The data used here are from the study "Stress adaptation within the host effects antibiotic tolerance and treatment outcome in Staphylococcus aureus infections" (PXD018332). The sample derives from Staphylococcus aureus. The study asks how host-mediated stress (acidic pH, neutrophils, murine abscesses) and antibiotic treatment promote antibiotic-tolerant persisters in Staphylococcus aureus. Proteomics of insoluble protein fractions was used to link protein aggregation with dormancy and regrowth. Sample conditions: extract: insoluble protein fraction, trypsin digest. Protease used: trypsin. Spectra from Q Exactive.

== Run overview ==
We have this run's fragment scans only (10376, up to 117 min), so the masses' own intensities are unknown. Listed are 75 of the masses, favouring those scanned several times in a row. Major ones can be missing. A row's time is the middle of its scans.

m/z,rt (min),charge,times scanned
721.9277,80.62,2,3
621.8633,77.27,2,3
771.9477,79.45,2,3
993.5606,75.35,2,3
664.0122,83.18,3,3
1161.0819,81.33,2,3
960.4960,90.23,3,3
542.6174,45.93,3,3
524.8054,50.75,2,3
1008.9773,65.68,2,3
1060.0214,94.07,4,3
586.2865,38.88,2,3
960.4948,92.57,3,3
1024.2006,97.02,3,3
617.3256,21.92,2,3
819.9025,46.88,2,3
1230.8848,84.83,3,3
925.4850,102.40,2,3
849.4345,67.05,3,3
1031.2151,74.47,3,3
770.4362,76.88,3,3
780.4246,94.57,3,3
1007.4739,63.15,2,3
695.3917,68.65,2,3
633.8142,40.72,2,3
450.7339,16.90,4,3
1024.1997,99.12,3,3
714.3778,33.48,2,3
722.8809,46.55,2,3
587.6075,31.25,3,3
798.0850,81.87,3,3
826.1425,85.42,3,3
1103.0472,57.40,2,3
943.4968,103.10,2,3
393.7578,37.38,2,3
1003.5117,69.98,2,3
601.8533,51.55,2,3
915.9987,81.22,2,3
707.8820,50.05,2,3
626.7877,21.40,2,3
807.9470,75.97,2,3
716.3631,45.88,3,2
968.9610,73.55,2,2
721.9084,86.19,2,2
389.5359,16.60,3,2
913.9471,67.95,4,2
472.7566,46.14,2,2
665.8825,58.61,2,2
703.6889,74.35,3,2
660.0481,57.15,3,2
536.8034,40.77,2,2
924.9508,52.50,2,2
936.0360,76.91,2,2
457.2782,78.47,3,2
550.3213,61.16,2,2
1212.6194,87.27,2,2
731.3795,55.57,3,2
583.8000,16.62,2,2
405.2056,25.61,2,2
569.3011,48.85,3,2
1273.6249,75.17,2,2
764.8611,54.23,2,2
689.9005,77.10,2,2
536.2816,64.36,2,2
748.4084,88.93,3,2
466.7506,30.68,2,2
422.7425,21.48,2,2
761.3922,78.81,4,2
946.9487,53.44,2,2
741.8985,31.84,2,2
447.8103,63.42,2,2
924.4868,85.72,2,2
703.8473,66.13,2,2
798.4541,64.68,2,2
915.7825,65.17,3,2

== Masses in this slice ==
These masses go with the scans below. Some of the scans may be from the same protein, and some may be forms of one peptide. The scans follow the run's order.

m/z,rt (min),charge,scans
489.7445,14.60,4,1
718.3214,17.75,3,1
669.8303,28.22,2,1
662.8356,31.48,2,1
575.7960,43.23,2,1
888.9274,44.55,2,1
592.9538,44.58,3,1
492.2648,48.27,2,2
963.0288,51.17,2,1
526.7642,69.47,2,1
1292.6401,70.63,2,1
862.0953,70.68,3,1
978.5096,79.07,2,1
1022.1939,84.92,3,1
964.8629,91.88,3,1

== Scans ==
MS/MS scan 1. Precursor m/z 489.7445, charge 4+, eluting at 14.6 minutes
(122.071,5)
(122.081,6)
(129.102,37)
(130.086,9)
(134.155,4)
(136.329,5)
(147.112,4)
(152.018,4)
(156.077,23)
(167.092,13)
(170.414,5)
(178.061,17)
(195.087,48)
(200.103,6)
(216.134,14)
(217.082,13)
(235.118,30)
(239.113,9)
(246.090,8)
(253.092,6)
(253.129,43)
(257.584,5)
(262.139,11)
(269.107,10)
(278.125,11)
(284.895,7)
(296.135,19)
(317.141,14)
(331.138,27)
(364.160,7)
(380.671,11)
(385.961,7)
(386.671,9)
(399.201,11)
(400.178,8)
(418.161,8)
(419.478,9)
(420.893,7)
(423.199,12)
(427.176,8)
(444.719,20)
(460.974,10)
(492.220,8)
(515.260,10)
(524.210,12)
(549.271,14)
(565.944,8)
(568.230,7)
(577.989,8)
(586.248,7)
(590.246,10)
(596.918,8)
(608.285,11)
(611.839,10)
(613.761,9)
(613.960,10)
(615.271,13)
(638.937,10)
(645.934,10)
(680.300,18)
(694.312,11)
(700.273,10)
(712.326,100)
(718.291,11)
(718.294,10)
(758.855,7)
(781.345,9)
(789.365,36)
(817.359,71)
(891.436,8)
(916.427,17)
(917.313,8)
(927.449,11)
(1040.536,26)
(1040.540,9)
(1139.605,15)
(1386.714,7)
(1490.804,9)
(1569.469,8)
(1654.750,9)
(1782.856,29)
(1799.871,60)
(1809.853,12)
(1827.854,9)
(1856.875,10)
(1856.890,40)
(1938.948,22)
Fragment matches:
147.112 → y1 +K
262.139 → y2 +D
399.201 → y3 +H
200.103 → y3++
615.271 → y5 +SE
712.326 → y6 +P
927.449 → y8 +SK
1040.536 → y9 +L
1139.605 → y10 +V
1799.871 → y15
1856.890 → y16 +G
423.199 → b4
680.300 → b6 +EQ
817.359 → b7 +H
916.427 → b8 +V
515.260 → b9++ +L
1809.853 → b16
130.086 → y1-NH3
694.312 → y6-H2O
1386.714 → y12-H2O
1782.856 → y15-NH3
891.436 → y15-H2O++
400.178 → b7-H2O++
129.102 → a2
789.365 → a7
167.092 → int(GH-CO)
195.087 → int(GH)
216.134 → int(SK)
217.082 → int(SE)
253.092 → int(HD)
524.210 → int(HEEQ)
Likeliest peptide: VGHEEQHVLSKPSEHDK - 99%
Source protein: Serine protease HtrA-like (SAV1023, Q99V70)

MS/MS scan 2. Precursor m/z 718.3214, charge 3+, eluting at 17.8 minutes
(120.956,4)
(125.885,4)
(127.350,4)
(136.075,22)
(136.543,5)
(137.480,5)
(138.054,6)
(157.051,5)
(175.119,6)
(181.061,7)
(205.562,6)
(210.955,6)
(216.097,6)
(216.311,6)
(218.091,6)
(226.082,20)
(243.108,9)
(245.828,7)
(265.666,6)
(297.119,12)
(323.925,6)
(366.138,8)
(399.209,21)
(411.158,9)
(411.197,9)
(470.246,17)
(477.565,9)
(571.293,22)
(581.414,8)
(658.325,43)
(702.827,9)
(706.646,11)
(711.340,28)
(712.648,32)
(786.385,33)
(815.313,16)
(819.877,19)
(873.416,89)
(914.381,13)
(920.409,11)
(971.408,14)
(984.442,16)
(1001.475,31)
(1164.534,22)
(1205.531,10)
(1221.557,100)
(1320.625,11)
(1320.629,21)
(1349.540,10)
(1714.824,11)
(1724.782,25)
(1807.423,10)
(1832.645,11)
Fragment matches:
175.119 → y1 +R
399.209 → y3 +SH
470.246 → y4 +A
571.293 → y5 +T
658.325 → y6 +S
786.385 → y7 +Q
873.416 → y8 +S
1001.475 → y9 +Q
1164.534 → y10 +Y
1221.557 → y11 +G
1320.629 → y12 +V
711.340 → y13++ +T
1724.782 → y16 +SSE
920.409 → y17++ +D
243.108 → b2 +QN
984.442 → y9-NH3
702.827 → y13-NH3++
226.082 → b2-NH3
297.119 → b3-NH3
411.158 → b4-H2O
815.313 → b8-H2O
914.381 → b9-H2O
971.408 → b10-H2O
712.648 → prec-NH3+++
216.097 → int(QS)
136.075 → imm(Y)
Likeliest peptide: QNADSSETVGYQSQSTASHR - 99%
Source protein: Serine protease HtrA-like (SAV1023, Q99V70)

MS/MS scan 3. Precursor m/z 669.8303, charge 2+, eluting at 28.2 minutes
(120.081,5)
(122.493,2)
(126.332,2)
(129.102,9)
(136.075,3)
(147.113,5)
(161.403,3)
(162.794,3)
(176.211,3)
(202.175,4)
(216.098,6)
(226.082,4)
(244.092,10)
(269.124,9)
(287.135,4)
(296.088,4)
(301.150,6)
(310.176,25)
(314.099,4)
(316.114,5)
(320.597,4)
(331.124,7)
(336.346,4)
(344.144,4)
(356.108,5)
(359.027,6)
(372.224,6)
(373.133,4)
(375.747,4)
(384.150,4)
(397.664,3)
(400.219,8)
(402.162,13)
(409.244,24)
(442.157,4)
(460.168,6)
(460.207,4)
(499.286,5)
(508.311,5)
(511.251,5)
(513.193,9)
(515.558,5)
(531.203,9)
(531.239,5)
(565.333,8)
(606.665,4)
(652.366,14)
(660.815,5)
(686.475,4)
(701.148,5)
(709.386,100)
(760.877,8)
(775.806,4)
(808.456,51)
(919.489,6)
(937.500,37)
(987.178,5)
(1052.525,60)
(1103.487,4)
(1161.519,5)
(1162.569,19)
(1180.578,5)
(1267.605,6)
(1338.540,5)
Fragment matches:
147.113 → y1 +K
310.176 → y2 +Y
409.244 → y3 +V
508.311 → y4 +V
565.333 → y5 +G
652.366 → y6 +S
709.386 → y7 +G
808.456 → y8 +V
937.500 → y9 +E
1052.525 → y10 +D
1180.578 → y11 +Q
1267.605 → y12 +S
287.135 → b3 +ASQ
402.162 → b4 +D
531.203 → b5 +E
129.102 → y1-H2O
919.489 → y9-H2O
1162.569 → y11-H2O
269.124 → b3-H2O
384.150 → b4-H2O
513.193 → b5-H2O
216.098 → int(SQ)
244.092 → int(QD)
301.150 → int(VGSG)
331.124 → int(SQD)
344.144 → int(DEV)
373.133 → int(QDE)
460.168 → int(SQDE)
136.075 → imm(Y)
Likeliest peptide: ASQDEVGSGVVYK - 99%
Source protein: Serine protease HtrA-like (SAV1023, Q99V70)

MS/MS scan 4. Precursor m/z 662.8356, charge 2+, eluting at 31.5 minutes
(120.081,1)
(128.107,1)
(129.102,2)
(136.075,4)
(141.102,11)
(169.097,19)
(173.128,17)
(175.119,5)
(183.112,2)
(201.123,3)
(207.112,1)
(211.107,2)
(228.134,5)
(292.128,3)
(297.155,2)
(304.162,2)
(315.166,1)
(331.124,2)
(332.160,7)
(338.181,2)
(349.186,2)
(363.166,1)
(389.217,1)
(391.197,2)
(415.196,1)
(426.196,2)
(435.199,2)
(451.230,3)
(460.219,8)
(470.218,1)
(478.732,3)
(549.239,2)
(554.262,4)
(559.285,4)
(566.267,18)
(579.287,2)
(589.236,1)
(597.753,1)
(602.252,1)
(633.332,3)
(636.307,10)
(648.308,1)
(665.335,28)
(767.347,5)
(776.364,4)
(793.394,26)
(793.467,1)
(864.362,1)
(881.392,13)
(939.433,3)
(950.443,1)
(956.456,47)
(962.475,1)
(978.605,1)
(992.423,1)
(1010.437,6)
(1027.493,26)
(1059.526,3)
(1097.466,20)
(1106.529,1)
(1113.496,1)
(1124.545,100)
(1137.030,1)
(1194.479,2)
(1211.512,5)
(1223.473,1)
Fragment matches:
175.119 → y1 +R
338.181 → y2 +Y
566.267 → y4 +NN
665.335 → y5 +V
793.394 → y6 +Q
956.456 → y7 +Y
478.732 → y7++
1027.493 → y8 +A
1124.545 → y9 +P
201.123 → b2 +TV
435.199 → y3-NH3
549.239 → y4-NH3
648.308 → y5-NH3
776.364 → y6-NH3
939.433 → y7-NH3
470.218 → y7-NH3++
554.262 → y9-NH3++
183.112 → b2-H2O
173.128 → a2
141.102 → int(PA-CO)
169.097 → int(PA)
228.134 → int(QV)
292.128 → int(YQ)
332.160 → int(PAY)
363.166 → int(AYQ)
391.197 → int(YQV)
460.219 → int(PAYQ)
559.285 → int(PAYQV)
136.075 → imm(Y)
Likeliest peptide: TVPAYQVNNYR - 99%
Source protein: N-acetylmuramoyl-L-alanine amidase sle1 (sle1, P0C1U7)

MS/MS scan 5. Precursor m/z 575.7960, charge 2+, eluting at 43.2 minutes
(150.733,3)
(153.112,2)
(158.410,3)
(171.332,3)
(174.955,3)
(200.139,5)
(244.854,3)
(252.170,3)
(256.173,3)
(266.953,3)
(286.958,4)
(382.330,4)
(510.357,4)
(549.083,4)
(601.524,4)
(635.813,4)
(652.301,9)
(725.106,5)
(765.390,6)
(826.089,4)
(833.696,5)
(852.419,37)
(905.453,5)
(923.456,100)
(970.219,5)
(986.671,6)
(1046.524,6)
Fragment matches:
652.301 → y5
765.390 → y6 +L
852.419 → y7 +S
923.456 → y8 +A
905.453 → y8-H2O
200.139 → a2
Likeliest peptide: NIASLNSFER - 90%
Source protein: Serine protease HtrA-like (SAV1023, Q99V70)

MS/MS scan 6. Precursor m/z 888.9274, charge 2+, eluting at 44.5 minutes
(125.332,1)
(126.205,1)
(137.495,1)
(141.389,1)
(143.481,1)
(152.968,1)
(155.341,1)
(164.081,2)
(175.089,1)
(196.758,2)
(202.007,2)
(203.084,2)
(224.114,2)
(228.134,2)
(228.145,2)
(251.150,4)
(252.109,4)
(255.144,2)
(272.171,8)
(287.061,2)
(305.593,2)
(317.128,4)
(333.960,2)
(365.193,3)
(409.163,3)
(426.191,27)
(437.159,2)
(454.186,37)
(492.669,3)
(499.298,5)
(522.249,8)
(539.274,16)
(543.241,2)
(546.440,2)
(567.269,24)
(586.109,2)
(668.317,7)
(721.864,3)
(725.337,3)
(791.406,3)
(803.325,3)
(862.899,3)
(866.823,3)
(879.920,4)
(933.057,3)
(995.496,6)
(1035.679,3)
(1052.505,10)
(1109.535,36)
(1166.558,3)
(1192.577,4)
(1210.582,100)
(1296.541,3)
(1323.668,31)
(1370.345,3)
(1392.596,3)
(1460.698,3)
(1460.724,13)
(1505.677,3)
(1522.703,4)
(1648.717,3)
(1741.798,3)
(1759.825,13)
Fragment matches:
272.171 → y2 +PR
499.298 → y4 +NI
791.406 → y6 +YE
995.496 → y8 +GF
1052.505 → y9 +G
1109.535 → y10 +G
1210.582 → y11 +T
1323.668 → y12 +I
1460.724 → y13 +H
203.084 → b2 +AM
317.128 → b3 +N
454.186 → b4 +H
567.269 → b5 +I
668.317 → b6 +T
725.337 → b7 +G
1392.596 → b13
1505.677 → b14 +I
255.144 → y2-NH3
1192.577 → y11-H2O
721.864 → y13-H2O++
437.159 → b4-NH3
175.089 → a2
426.191 → a4
539.274 → a5
879.920 → prec-H2O++
224.114 → int(NH-CO)
228.134 → int(NI)
251.150 → int(HI)
252.109 → int(NH)
365.193 → int(NHI)
Likeliest peptide: AMNHITGGGFYENIPR - 99%
Source protein: Phosphoribosylformylglycinamidine cyclo-ligase (purM, P67721)

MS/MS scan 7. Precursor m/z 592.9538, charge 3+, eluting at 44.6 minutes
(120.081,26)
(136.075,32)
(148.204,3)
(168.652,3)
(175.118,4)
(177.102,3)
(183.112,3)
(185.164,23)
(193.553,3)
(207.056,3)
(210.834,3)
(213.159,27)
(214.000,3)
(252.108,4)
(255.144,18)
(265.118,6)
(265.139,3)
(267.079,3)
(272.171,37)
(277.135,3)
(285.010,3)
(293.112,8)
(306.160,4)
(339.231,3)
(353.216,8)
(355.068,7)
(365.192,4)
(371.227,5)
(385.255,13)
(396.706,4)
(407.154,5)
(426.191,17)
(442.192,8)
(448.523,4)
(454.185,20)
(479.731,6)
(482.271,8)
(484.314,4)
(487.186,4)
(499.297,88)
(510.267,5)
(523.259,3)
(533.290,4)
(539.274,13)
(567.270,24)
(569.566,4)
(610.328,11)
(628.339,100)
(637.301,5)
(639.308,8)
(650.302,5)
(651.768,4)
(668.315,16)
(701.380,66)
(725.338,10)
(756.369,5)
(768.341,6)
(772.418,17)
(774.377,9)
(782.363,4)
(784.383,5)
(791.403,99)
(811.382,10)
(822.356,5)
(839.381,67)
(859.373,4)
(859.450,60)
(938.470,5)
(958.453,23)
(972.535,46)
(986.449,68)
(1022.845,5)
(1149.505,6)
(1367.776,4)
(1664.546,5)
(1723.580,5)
The same neutral mass as scan 6, at another charge and at about the same time. Recurring here: scan 6's b4, b5, b6, b7, y2, y4 and y6.
Fragment matches:
175.118 → y1 +R
272.171 → y2 +P
385.255 → y3 +I
499.297 → y4 +N
628.339 → y5 +E
791.403 → y6 +Y
938.470 → y7 +F
454.185 → b4
567.270 → b5 +I
668.315 → b6 +T
725.338 → b7 +G
782.363 → b8 +G
839.381 → b9 +G
986.449 → b10 +F
1149.505 → b11 +Y
255.144 → y2-NH3
482.271 → y4-NH3
610.328 → y5-H2O
306.160 → y5-NH3++
774.377 → y6-NH3
650.302 → b6-H2O
822.356 → b9-NH3
426.191 → a4
539.274 → a5
811.382 → a9
958.453 → a10
252.108 → int(NH)
265.118 → int(YE-CO)
293.112 → int(YE)
365.192 → int(NHI)
407.154 → int(YEN)
120.081 → imm(F)
136.075 → imm(Y)
Likeliest peptide: AMNHITGGGFYENIPR - 99%
Source protein: Phosphoribosylformylglycinamidine cyclo-ligase (purM, P67721)
Further peaks fit a co-eluting peptide: VLISAPATGDLK (2+, m/z 592.85): b2 213.159, b5 484.314, y5 533.290, y7 701.380, y8 772.418, y9 859.450, y10 972.535

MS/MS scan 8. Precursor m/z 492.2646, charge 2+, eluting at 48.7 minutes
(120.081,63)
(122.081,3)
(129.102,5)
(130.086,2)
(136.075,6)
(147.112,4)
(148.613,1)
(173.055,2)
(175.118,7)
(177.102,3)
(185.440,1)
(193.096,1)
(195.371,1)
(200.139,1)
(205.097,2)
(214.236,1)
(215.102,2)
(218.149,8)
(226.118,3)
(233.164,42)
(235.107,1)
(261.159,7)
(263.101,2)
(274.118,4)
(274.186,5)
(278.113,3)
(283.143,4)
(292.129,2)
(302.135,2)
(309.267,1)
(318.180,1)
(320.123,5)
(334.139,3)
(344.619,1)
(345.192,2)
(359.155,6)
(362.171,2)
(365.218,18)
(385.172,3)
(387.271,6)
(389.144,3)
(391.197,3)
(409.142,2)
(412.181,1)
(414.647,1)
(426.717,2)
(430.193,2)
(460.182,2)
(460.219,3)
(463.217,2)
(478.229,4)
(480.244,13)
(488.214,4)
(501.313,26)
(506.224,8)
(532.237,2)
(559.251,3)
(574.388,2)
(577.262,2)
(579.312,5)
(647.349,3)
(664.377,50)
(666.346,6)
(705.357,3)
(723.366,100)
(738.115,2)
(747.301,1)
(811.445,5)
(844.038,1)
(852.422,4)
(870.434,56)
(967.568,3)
Fragment matches:
147.112 → y1 +K
218.149 → y2 +A
365.218 → y3 +F
480.244 → y4 +D
579.312 → y5 +V
666.346 → y6 +S
723.366 → y7 +G
870.434 → y8 +F
261.159 → b2 +IF
318.180 → b3 +G
129.102 → y1-H2O
130.086 → y1-NH3
200.139 → y2-H2O
463.217 → y4-NH3
705.357 → y7-H2O
852.422 → y8-H2O
426.717 → y8-H2O++
233.164 → a2
177.102 → int(FG-CO)
205.097 → int(FG)
215.102 → int(VD)
235.107 → int(DF-CO)
263.101 → int(DF)
274.118 → int(FGS-H2O)
292.129 → int(FGS)
302.135 → int(SVD)
334.139 → int(DFA)
359.155 → int(GSVD)
362.171 → int(VDF)
391.197 → int(FGSV)
120.081 → imm(F)
Likeliest peptide: IFGSVDFAK - 99%
Source protein: Large-conductance mechanosensitive channel (mscL, P68803)
Further peaks fit a co-eluting peptide: DGFYNIVR (2+, m/z 492.25): b2 173.055, y1 175.118, y2 274.186, b3 320.123, y3 387.271, y4 501.313, y5 664.377, y6 811.445

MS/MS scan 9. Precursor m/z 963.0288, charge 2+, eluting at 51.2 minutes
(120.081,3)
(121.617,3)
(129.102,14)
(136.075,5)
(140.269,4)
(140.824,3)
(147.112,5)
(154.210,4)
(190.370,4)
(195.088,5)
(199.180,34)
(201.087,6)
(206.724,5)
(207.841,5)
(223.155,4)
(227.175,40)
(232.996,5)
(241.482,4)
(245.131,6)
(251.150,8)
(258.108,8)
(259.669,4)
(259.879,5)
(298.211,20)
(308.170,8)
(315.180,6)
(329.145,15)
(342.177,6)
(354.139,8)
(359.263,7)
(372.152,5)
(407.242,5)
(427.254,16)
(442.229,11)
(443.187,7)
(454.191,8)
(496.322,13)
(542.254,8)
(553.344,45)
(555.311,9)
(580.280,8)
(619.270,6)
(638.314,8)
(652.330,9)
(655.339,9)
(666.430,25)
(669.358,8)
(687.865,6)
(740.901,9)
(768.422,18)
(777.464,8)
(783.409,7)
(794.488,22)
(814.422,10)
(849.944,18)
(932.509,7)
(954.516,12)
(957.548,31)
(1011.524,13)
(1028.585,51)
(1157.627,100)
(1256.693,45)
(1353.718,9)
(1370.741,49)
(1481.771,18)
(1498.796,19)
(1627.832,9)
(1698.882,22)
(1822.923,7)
Fragment matches:
147.112 → y1 +K
359.263 → y3 +IV
496.322 → y4 +H
553.344 → y5 +G
666.430 → y6 +I
794.488 → y7 +Q
957.548 → y8 +Y
1028.585 → y9 +A
1157.627 → y10 +E
1256.693 → y11 +V
1370.741 → y12 +N
1498.796 → y13 +Q
1627.832 → y14 +E
814.422 → y14++
1698.882 → y15 +A
849.944 → y15++
227.175 → b2 +IL
298.211 → b3 +A
427.254 → b4 +E
555.311 → b5 +Q
669.358 → b6 +N
768.422 → b7 +V
129.102 → y1-H2O
777.464 → y7-NH3
1353.718 → y12-NH3
1481.771 → y13-NH3
740.901 → y13-H2O++
652.330 → b6-NH3
199.180 → a2
954.516 → prec-NH3++
195.088 → int(GH)
201.087 → int(AE)
223.155 → int(HI-CO)
251.150 → int(HI)
258.108 → int(EQ)
308.170 → int(IGH)
329.145 → int(AEQ)
342.177 → int(QNV)
354.139 → int(EQN-H2O)
372.152 → int(EQN)
407.242 → int(GHIV)
442.229 → int(LAEQ)
443.187 → int(AEQN)
136.075 → imm(Y)
Likeliest peptide: ILAEQNVEAYQIGHIVK - 99%
Source protein: Phosphoribosylformylglycinamidine cyclo-ligase (purM, P67721)

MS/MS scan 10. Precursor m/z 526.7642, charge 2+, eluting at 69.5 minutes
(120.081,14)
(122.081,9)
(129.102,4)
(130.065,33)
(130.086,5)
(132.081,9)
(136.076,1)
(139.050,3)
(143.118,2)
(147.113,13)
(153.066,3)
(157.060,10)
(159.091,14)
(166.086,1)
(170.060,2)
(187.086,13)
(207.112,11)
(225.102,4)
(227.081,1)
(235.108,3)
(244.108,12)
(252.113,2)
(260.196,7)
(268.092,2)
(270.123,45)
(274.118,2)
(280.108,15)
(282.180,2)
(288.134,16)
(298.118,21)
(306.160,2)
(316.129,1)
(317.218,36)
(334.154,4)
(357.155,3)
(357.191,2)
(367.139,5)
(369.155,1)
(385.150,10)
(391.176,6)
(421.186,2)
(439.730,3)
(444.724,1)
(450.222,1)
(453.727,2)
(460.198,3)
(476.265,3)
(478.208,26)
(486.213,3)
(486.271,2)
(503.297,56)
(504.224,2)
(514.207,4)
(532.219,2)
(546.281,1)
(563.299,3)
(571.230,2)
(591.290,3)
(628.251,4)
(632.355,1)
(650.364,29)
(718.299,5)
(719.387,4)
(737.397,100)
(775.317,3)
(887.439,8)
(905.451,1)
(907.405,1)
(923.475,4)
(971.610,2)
Fragment matches:
147.113 → y1 +K
260.196 → y2 +I
317.218 → y3 +G
503.297 → y4 +W
650.364 → y5 +F
737.397 → y6 +S
923.475 → y7 +W
316.129 → b2 +EW
129.102 → y1-H2O
130.086 → y1-NH3
486.271 → y4-NH3
719.387 → y6-H2O
453.727 → y7-NH3++
298.118 → b2-H2O
385.150 → b3-H2O
532.219 → b4-H2O
718.299 → b5-H2O
775.317 → b6-H2O
288.134 → a2
207.112 → int(SF-CO)
235.108 → int(SF)
244.108 → int(WG)
274.118 → int(WS)
306.160 → int(FW-CO)
334.154 → int(FW)
357.191 → int(WGI)
391.176 → int(FWG)
421.186 → int(WSF)
478.208 → int(SFWG)
120.081 → imm(F)
159.091 → imm(W)
Likeliest peptide: EWSFWGIK - 99%
Source protein: Large-conductance mechanosensitive channel (mscL, P68803)

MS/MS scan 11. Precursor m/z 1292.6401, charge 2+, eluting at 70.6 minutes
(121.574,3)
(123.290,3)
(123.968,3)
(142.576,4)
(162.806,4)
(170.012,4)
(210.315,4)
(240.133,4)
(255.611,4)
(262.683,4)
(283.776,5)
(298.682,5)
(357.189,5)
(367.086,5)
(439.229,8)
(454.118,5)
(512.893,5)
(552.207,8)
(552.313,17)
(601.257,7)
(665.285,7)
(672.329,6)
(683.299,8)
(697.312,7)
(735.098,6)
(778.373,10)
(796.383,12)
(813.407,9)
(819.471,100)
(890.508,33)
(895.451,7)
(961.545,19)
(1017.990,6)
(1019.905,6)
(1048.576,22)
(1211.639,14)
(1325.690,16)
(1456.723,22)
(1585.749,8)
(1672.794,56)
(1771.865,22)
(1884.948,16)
Fragment matches:
439.229 → y3 +TYR
552.313 → y4 +L
819.471 → y7 +PGI
890.508 → y8 +A
961.545 → y9 +A
1048.576 → y10 +S
1211.639 → y11 +Y
1325.690 → y12 +N
1456.723 → y13 +M
1672.794 → y15 +SE
1771.865 → y16 +V
1884.948 → y17 +L
813.407 → b8
683.299 → b7-NH3
796.383 → b8-NH3
895.451 → b9-NH3
240.133 → int(AAP)
Likeliest peptide: VNNDGSILVSEMNYSAAPGILTYR - 99%
Source protein: N-acetylmuramoyl-L-alanine amidase sle1 (sle1, P0C1U7)

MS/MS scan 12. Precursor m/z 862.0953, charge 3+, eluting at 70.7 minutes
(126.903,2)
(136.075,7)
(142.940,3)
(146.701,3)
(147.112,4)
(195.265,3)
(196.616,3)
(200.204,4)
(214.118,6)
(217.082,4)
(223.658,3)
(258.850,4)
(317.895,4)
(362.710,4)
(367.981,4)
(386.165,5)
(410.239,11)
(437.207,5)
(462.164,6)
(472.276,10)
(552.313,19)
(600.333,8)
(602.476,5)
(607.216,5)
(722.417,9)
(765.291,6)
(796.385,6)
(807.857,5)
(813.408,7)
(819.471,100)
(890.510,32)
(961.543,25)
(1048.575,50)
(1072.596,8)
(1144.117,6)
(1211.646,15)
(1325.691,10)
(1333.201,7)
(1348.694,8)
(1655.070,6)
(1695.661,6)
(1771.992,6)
Same neutral mass as scan 11, in a different charge state and at about the same time. Recurring here: scan 11's b8, y4, y7, y8, y9, y10, y11 and y12.
Fragment matches:
552.313 → y4
722.417 → y6 +GI
819.471 → y7 +P
410.239 → y7++
890.510 → y8 +A
961.543 → y9 +A
1048.575 → y10 +S
1211.646 → y11 +Y
1325.691 → y12 +N
214.118 → b2 +VN
813.408 → b8
796.385 → b8-NH3
217.082 → int(SE)
462.164 → int(SEMN)
136.075 → imm(Y)
Likeliest peptide: VNNDGSILVSEMNYSAAPGILTYR - 90%
Source protein: N-acetylmuramoyl-L-alanine amidase sle1 (sle1, P0C1U7)

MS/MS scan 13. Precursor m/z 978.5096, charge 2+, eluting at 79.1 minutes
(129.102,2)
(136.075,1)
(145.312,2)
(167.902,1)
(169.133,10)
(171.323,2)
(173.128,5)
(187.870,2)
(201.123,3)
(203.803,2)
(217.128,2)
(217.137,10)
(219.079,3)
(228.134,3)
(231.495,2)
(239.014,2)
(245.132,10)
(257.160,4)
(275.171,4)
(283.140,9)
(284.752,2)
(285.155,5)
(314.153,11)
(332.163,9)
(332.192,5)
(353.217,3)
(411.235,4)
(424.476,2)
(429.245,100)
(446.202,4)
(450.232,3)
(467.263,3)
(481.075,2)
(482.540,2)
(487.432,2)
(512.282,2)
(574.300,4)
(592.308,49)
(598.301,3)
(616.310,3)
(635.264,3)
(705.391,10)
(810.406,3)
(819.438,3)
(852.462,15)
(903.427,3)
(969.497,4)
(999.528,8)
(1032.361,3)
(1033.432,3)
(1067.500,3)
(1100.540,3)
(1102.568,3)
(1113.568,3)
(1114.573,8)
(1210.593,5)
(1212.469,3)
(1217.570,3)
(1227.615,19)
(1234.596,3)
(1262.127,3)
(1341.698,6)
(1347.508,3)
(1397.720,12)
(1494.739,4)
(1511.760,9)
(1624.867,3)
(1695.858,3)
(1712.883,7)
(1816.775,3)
Fragment matches:
275.171 → y2 +QK
332.192 → y3 +G
429.245 → y4 +P
592.308 → y5 +Y
705.391 → y6 +I
852.462 → y7 +F
999.528 → y8 +F
1113.568 → y9 +N
1227.615 → y10 +N
1397.720 → y12 +GL
1511.760 → y13 +N
245.132 → b2 +IM
332.163 → b3 +S
616.310 → b6 +LNG
129.102 → y1-H2O
257.160 → y2-H2O
411.235 → y4-H2O
1210.593 → y10-NH3
1494.739 → y13-NH3
314.153 → b3-H2O
598.301 → b6-H2O
1234.596 → b11-NH3
217.137 → a2
969.497 → prec-H2O++
173.128 → int(SL-CO)
201.123 → int(SL)
219.079 → int(MS)
228.134 → int(LN)
283.140 → int(PGQ)
285.155 → int(LNG)
446.202 → int(YPGQ)
136.075 → imm(Y)
Likeliest peptide: IMSLNGLNNFFIYPGQK - 99%
Source protein: N-acetylmuramoyl-L-alanine amidase sle1 (sle1, P0C1U7)

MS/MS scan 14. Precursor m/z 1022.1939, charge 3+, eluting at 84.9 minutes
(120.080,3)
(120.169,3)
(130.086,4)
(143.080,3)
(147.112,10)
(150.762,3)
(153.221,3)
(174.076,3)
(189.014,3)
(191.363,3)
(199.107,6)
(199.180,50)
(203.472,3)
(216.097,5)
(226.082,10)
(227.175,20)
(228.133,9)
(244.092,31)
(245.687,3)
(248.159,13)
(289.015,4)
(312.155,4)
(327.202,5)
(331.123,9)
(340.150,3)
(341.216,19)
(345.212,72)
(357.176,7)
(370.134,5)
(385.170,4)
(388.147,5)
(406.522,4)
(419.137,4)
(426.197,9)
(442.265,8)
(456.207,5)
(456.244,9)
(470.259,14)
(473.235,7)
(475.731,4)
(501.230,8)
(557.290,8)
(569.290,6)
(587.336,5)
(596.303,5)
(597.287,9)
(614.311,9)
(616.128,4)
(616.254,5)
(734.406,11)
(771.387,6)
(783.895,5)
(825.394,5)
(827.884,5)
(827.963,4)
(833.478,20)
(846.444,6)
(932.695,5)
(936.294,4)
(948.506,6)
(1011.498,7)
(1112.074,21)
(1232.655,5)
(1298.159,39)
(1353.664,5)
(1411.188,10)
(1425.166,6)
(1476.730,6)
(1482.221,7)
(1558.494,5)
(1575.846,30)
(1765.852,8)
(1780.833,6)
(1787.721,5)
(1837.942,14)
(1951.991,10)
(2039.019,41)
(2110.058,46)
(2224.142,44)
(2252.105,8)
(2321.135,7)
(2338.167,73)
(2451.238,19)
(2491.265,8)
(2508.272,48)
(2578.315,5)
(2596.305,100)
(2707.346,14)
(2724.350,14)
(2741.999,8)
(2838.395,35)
Fragment matches:
147.112 → y1 +K
248.159 → y2 +T
345.212 → y3 +P
587.336 → y5 +LE
734.406 → y6 +F
833.478 → y7 +V
948.506 → y8 +D
1575.846 → y13
1837.942 → y15 +FD
1951.991 → y16 +N
2039.019 → y17 +S
2110.058 → y18 +A
1112.074 → y19++ +L
2338.167 → y20 +D
2451.238 → y21 +I
2508.272 → y22 +G
1298.159 → y23++ +S
2724.350 → y24 +E
2838.395 → y25 +N
227.175 → b2 +LI
341.216 → b3 +N
470.259 → b4 +E
557.290 → b5 +S
614.311 → b6 +G
130.086 → y1-NH3
327.202 → y3-H2O
456.244 → y4-H2O
1011.498 → y17-NH3++
2321.135 → y20-NH3
2491.265 → y22-NH3
2707.346 → y24-NH3
1353.664 → y24-H2O++
1411.188 → y25-NH3++
596.303 → b6-H2O
597.287 → b6-NH3
825.394 → b8-NH3
199.180 → a2
442.265 → a4
199.107 → int(PT)
216.097 → int(NE-CO)
226.082 → int(NE-H2O)
228.133 → int(IN)
244.092 → int(NE)
331.123 → int(NES)
357.176 → int(INE)
388.147 → int(NESG)
473.235 → int(PFID)
120.080 → imm(F)
Likeliest peptide: LINESGIDLASNFDNRPFIDVFLEPTK - 99%
Source protein: Phosphoribosylformylglycinamidine cyclo-ligase (purM, P67721)

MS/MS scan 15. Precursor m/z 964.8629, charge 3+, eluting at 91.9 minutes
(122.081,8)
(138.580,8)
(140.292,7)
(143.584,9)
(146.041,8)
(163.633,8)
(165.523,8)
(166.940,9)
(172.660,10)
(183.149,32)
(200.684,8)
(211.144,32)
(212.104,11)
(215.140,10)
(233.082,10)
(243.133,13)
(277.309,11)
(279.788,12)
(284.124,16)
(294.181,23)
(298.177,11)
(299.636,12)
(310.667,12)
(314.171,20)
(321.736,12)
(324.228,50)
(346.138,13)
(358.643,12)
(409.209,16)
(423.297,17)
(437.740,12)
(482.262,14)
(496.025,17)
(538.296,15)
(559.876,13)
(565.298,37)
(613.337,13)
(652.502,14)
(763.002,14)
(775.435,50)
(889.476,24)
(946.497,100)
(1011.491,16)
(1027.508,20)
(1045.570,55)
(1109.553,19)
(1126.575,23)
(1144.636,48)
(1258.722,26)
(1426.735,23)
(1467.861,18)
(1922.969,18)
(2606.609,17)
Fragment matches:
294.181 → y2 +FK
409.209 → y3 +D
565.298 → y5 +GV
775.435 → y7 +PL
889.476 → y8 +N
946.497 → y9 +G
1045.570 → y10 +V
1144.636 → y11 +V
1467.861 → y14 +PIL
243.133 → b2 +EI
314.171 → b3 +A
1027.508 → b10
1126.575 → b11 +V
1109.553 → b11-NH3
215.140 → a2
183.149 → int(PI-CO)
211.144 → int(PI)
212.104 → int(NP)
284.124 → int(GEP)
324.228 → int(PIL)
423.297 → int(PILV)
482.262 → int(PLGVD)
Likeliest peptide: EIAIGDSNNLVLGEPILVVGNPLGVDFK - 90%
Source protein: Serine protease HtrA-like (SAV1023, Q99V70)

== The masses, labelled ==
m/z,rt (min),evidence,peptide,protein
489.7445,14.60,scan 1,VGHEEQHVLSKPSEHDK,SAV1023
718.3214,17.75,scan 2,QNADSSETVGYQSQSTASHR,SAV1023
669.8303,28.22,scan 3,ASQDEVGSGVVYK,SAV1023
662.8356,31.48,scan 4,TVPAYQVNNYR,sle1
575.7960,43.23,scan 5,NIASLNSFER,SAV1023
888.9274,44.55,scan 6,AMNHITGGGFYENIPR,purM
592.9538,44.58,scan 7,AMNHITGGGFYENIPR,purM
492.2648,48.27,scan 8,IFGSVDFAK,mscL
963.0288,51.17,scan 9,ILAEQNVEAYQIGHIVK,purM
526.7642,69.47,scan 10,EWSFWGIK,mscL
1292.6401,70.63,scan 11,VNNDGSILVSEMNYSAAPGILTYR,sle1
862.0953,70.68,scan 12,VNNDGSILVSEMNYSAAPGILTYR,sle1
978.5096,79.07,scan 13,IMSLNGLNNFFIYPGQK,sle1
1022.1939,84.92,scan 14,LINESGIDLASNFDNRPFIDVFLEPTK,purM
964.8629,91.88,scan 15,EIAIGDSNNLVLGEPILVVGNPLGVDFK,SAV1023

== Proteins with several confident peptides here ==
- Scans 1, 2, 3, 5 and 15: 5 peptides of Serine protease HtrA-like (SAV1023, Q99V70). These scans cover residues 157-173, 329-348, 479-491, 549-576 and 679-688 of its 769 residues.
- Scans 4, 11, 12 and 13: 3 peptides of N-acetylmuramoyl-L-alanine amidase sle1 (sle1, P0C1U7). These scans cover residues 182-198 and 297-331 of its 334 residues.
- Scans 6, 7, 9 and 14: 3 peptides of Phosphoribosylformylglycinamidine cyclo-ligase (purM, P67721). These scans cover residues 197-223, 240-255 and 315-331 of its 342 residues.
- Scans 8 and 10: 2 peptides of Large-conductance mechanosensitive channel (mscL, P68803). These scans cover residues 46-62 of its 120 residues.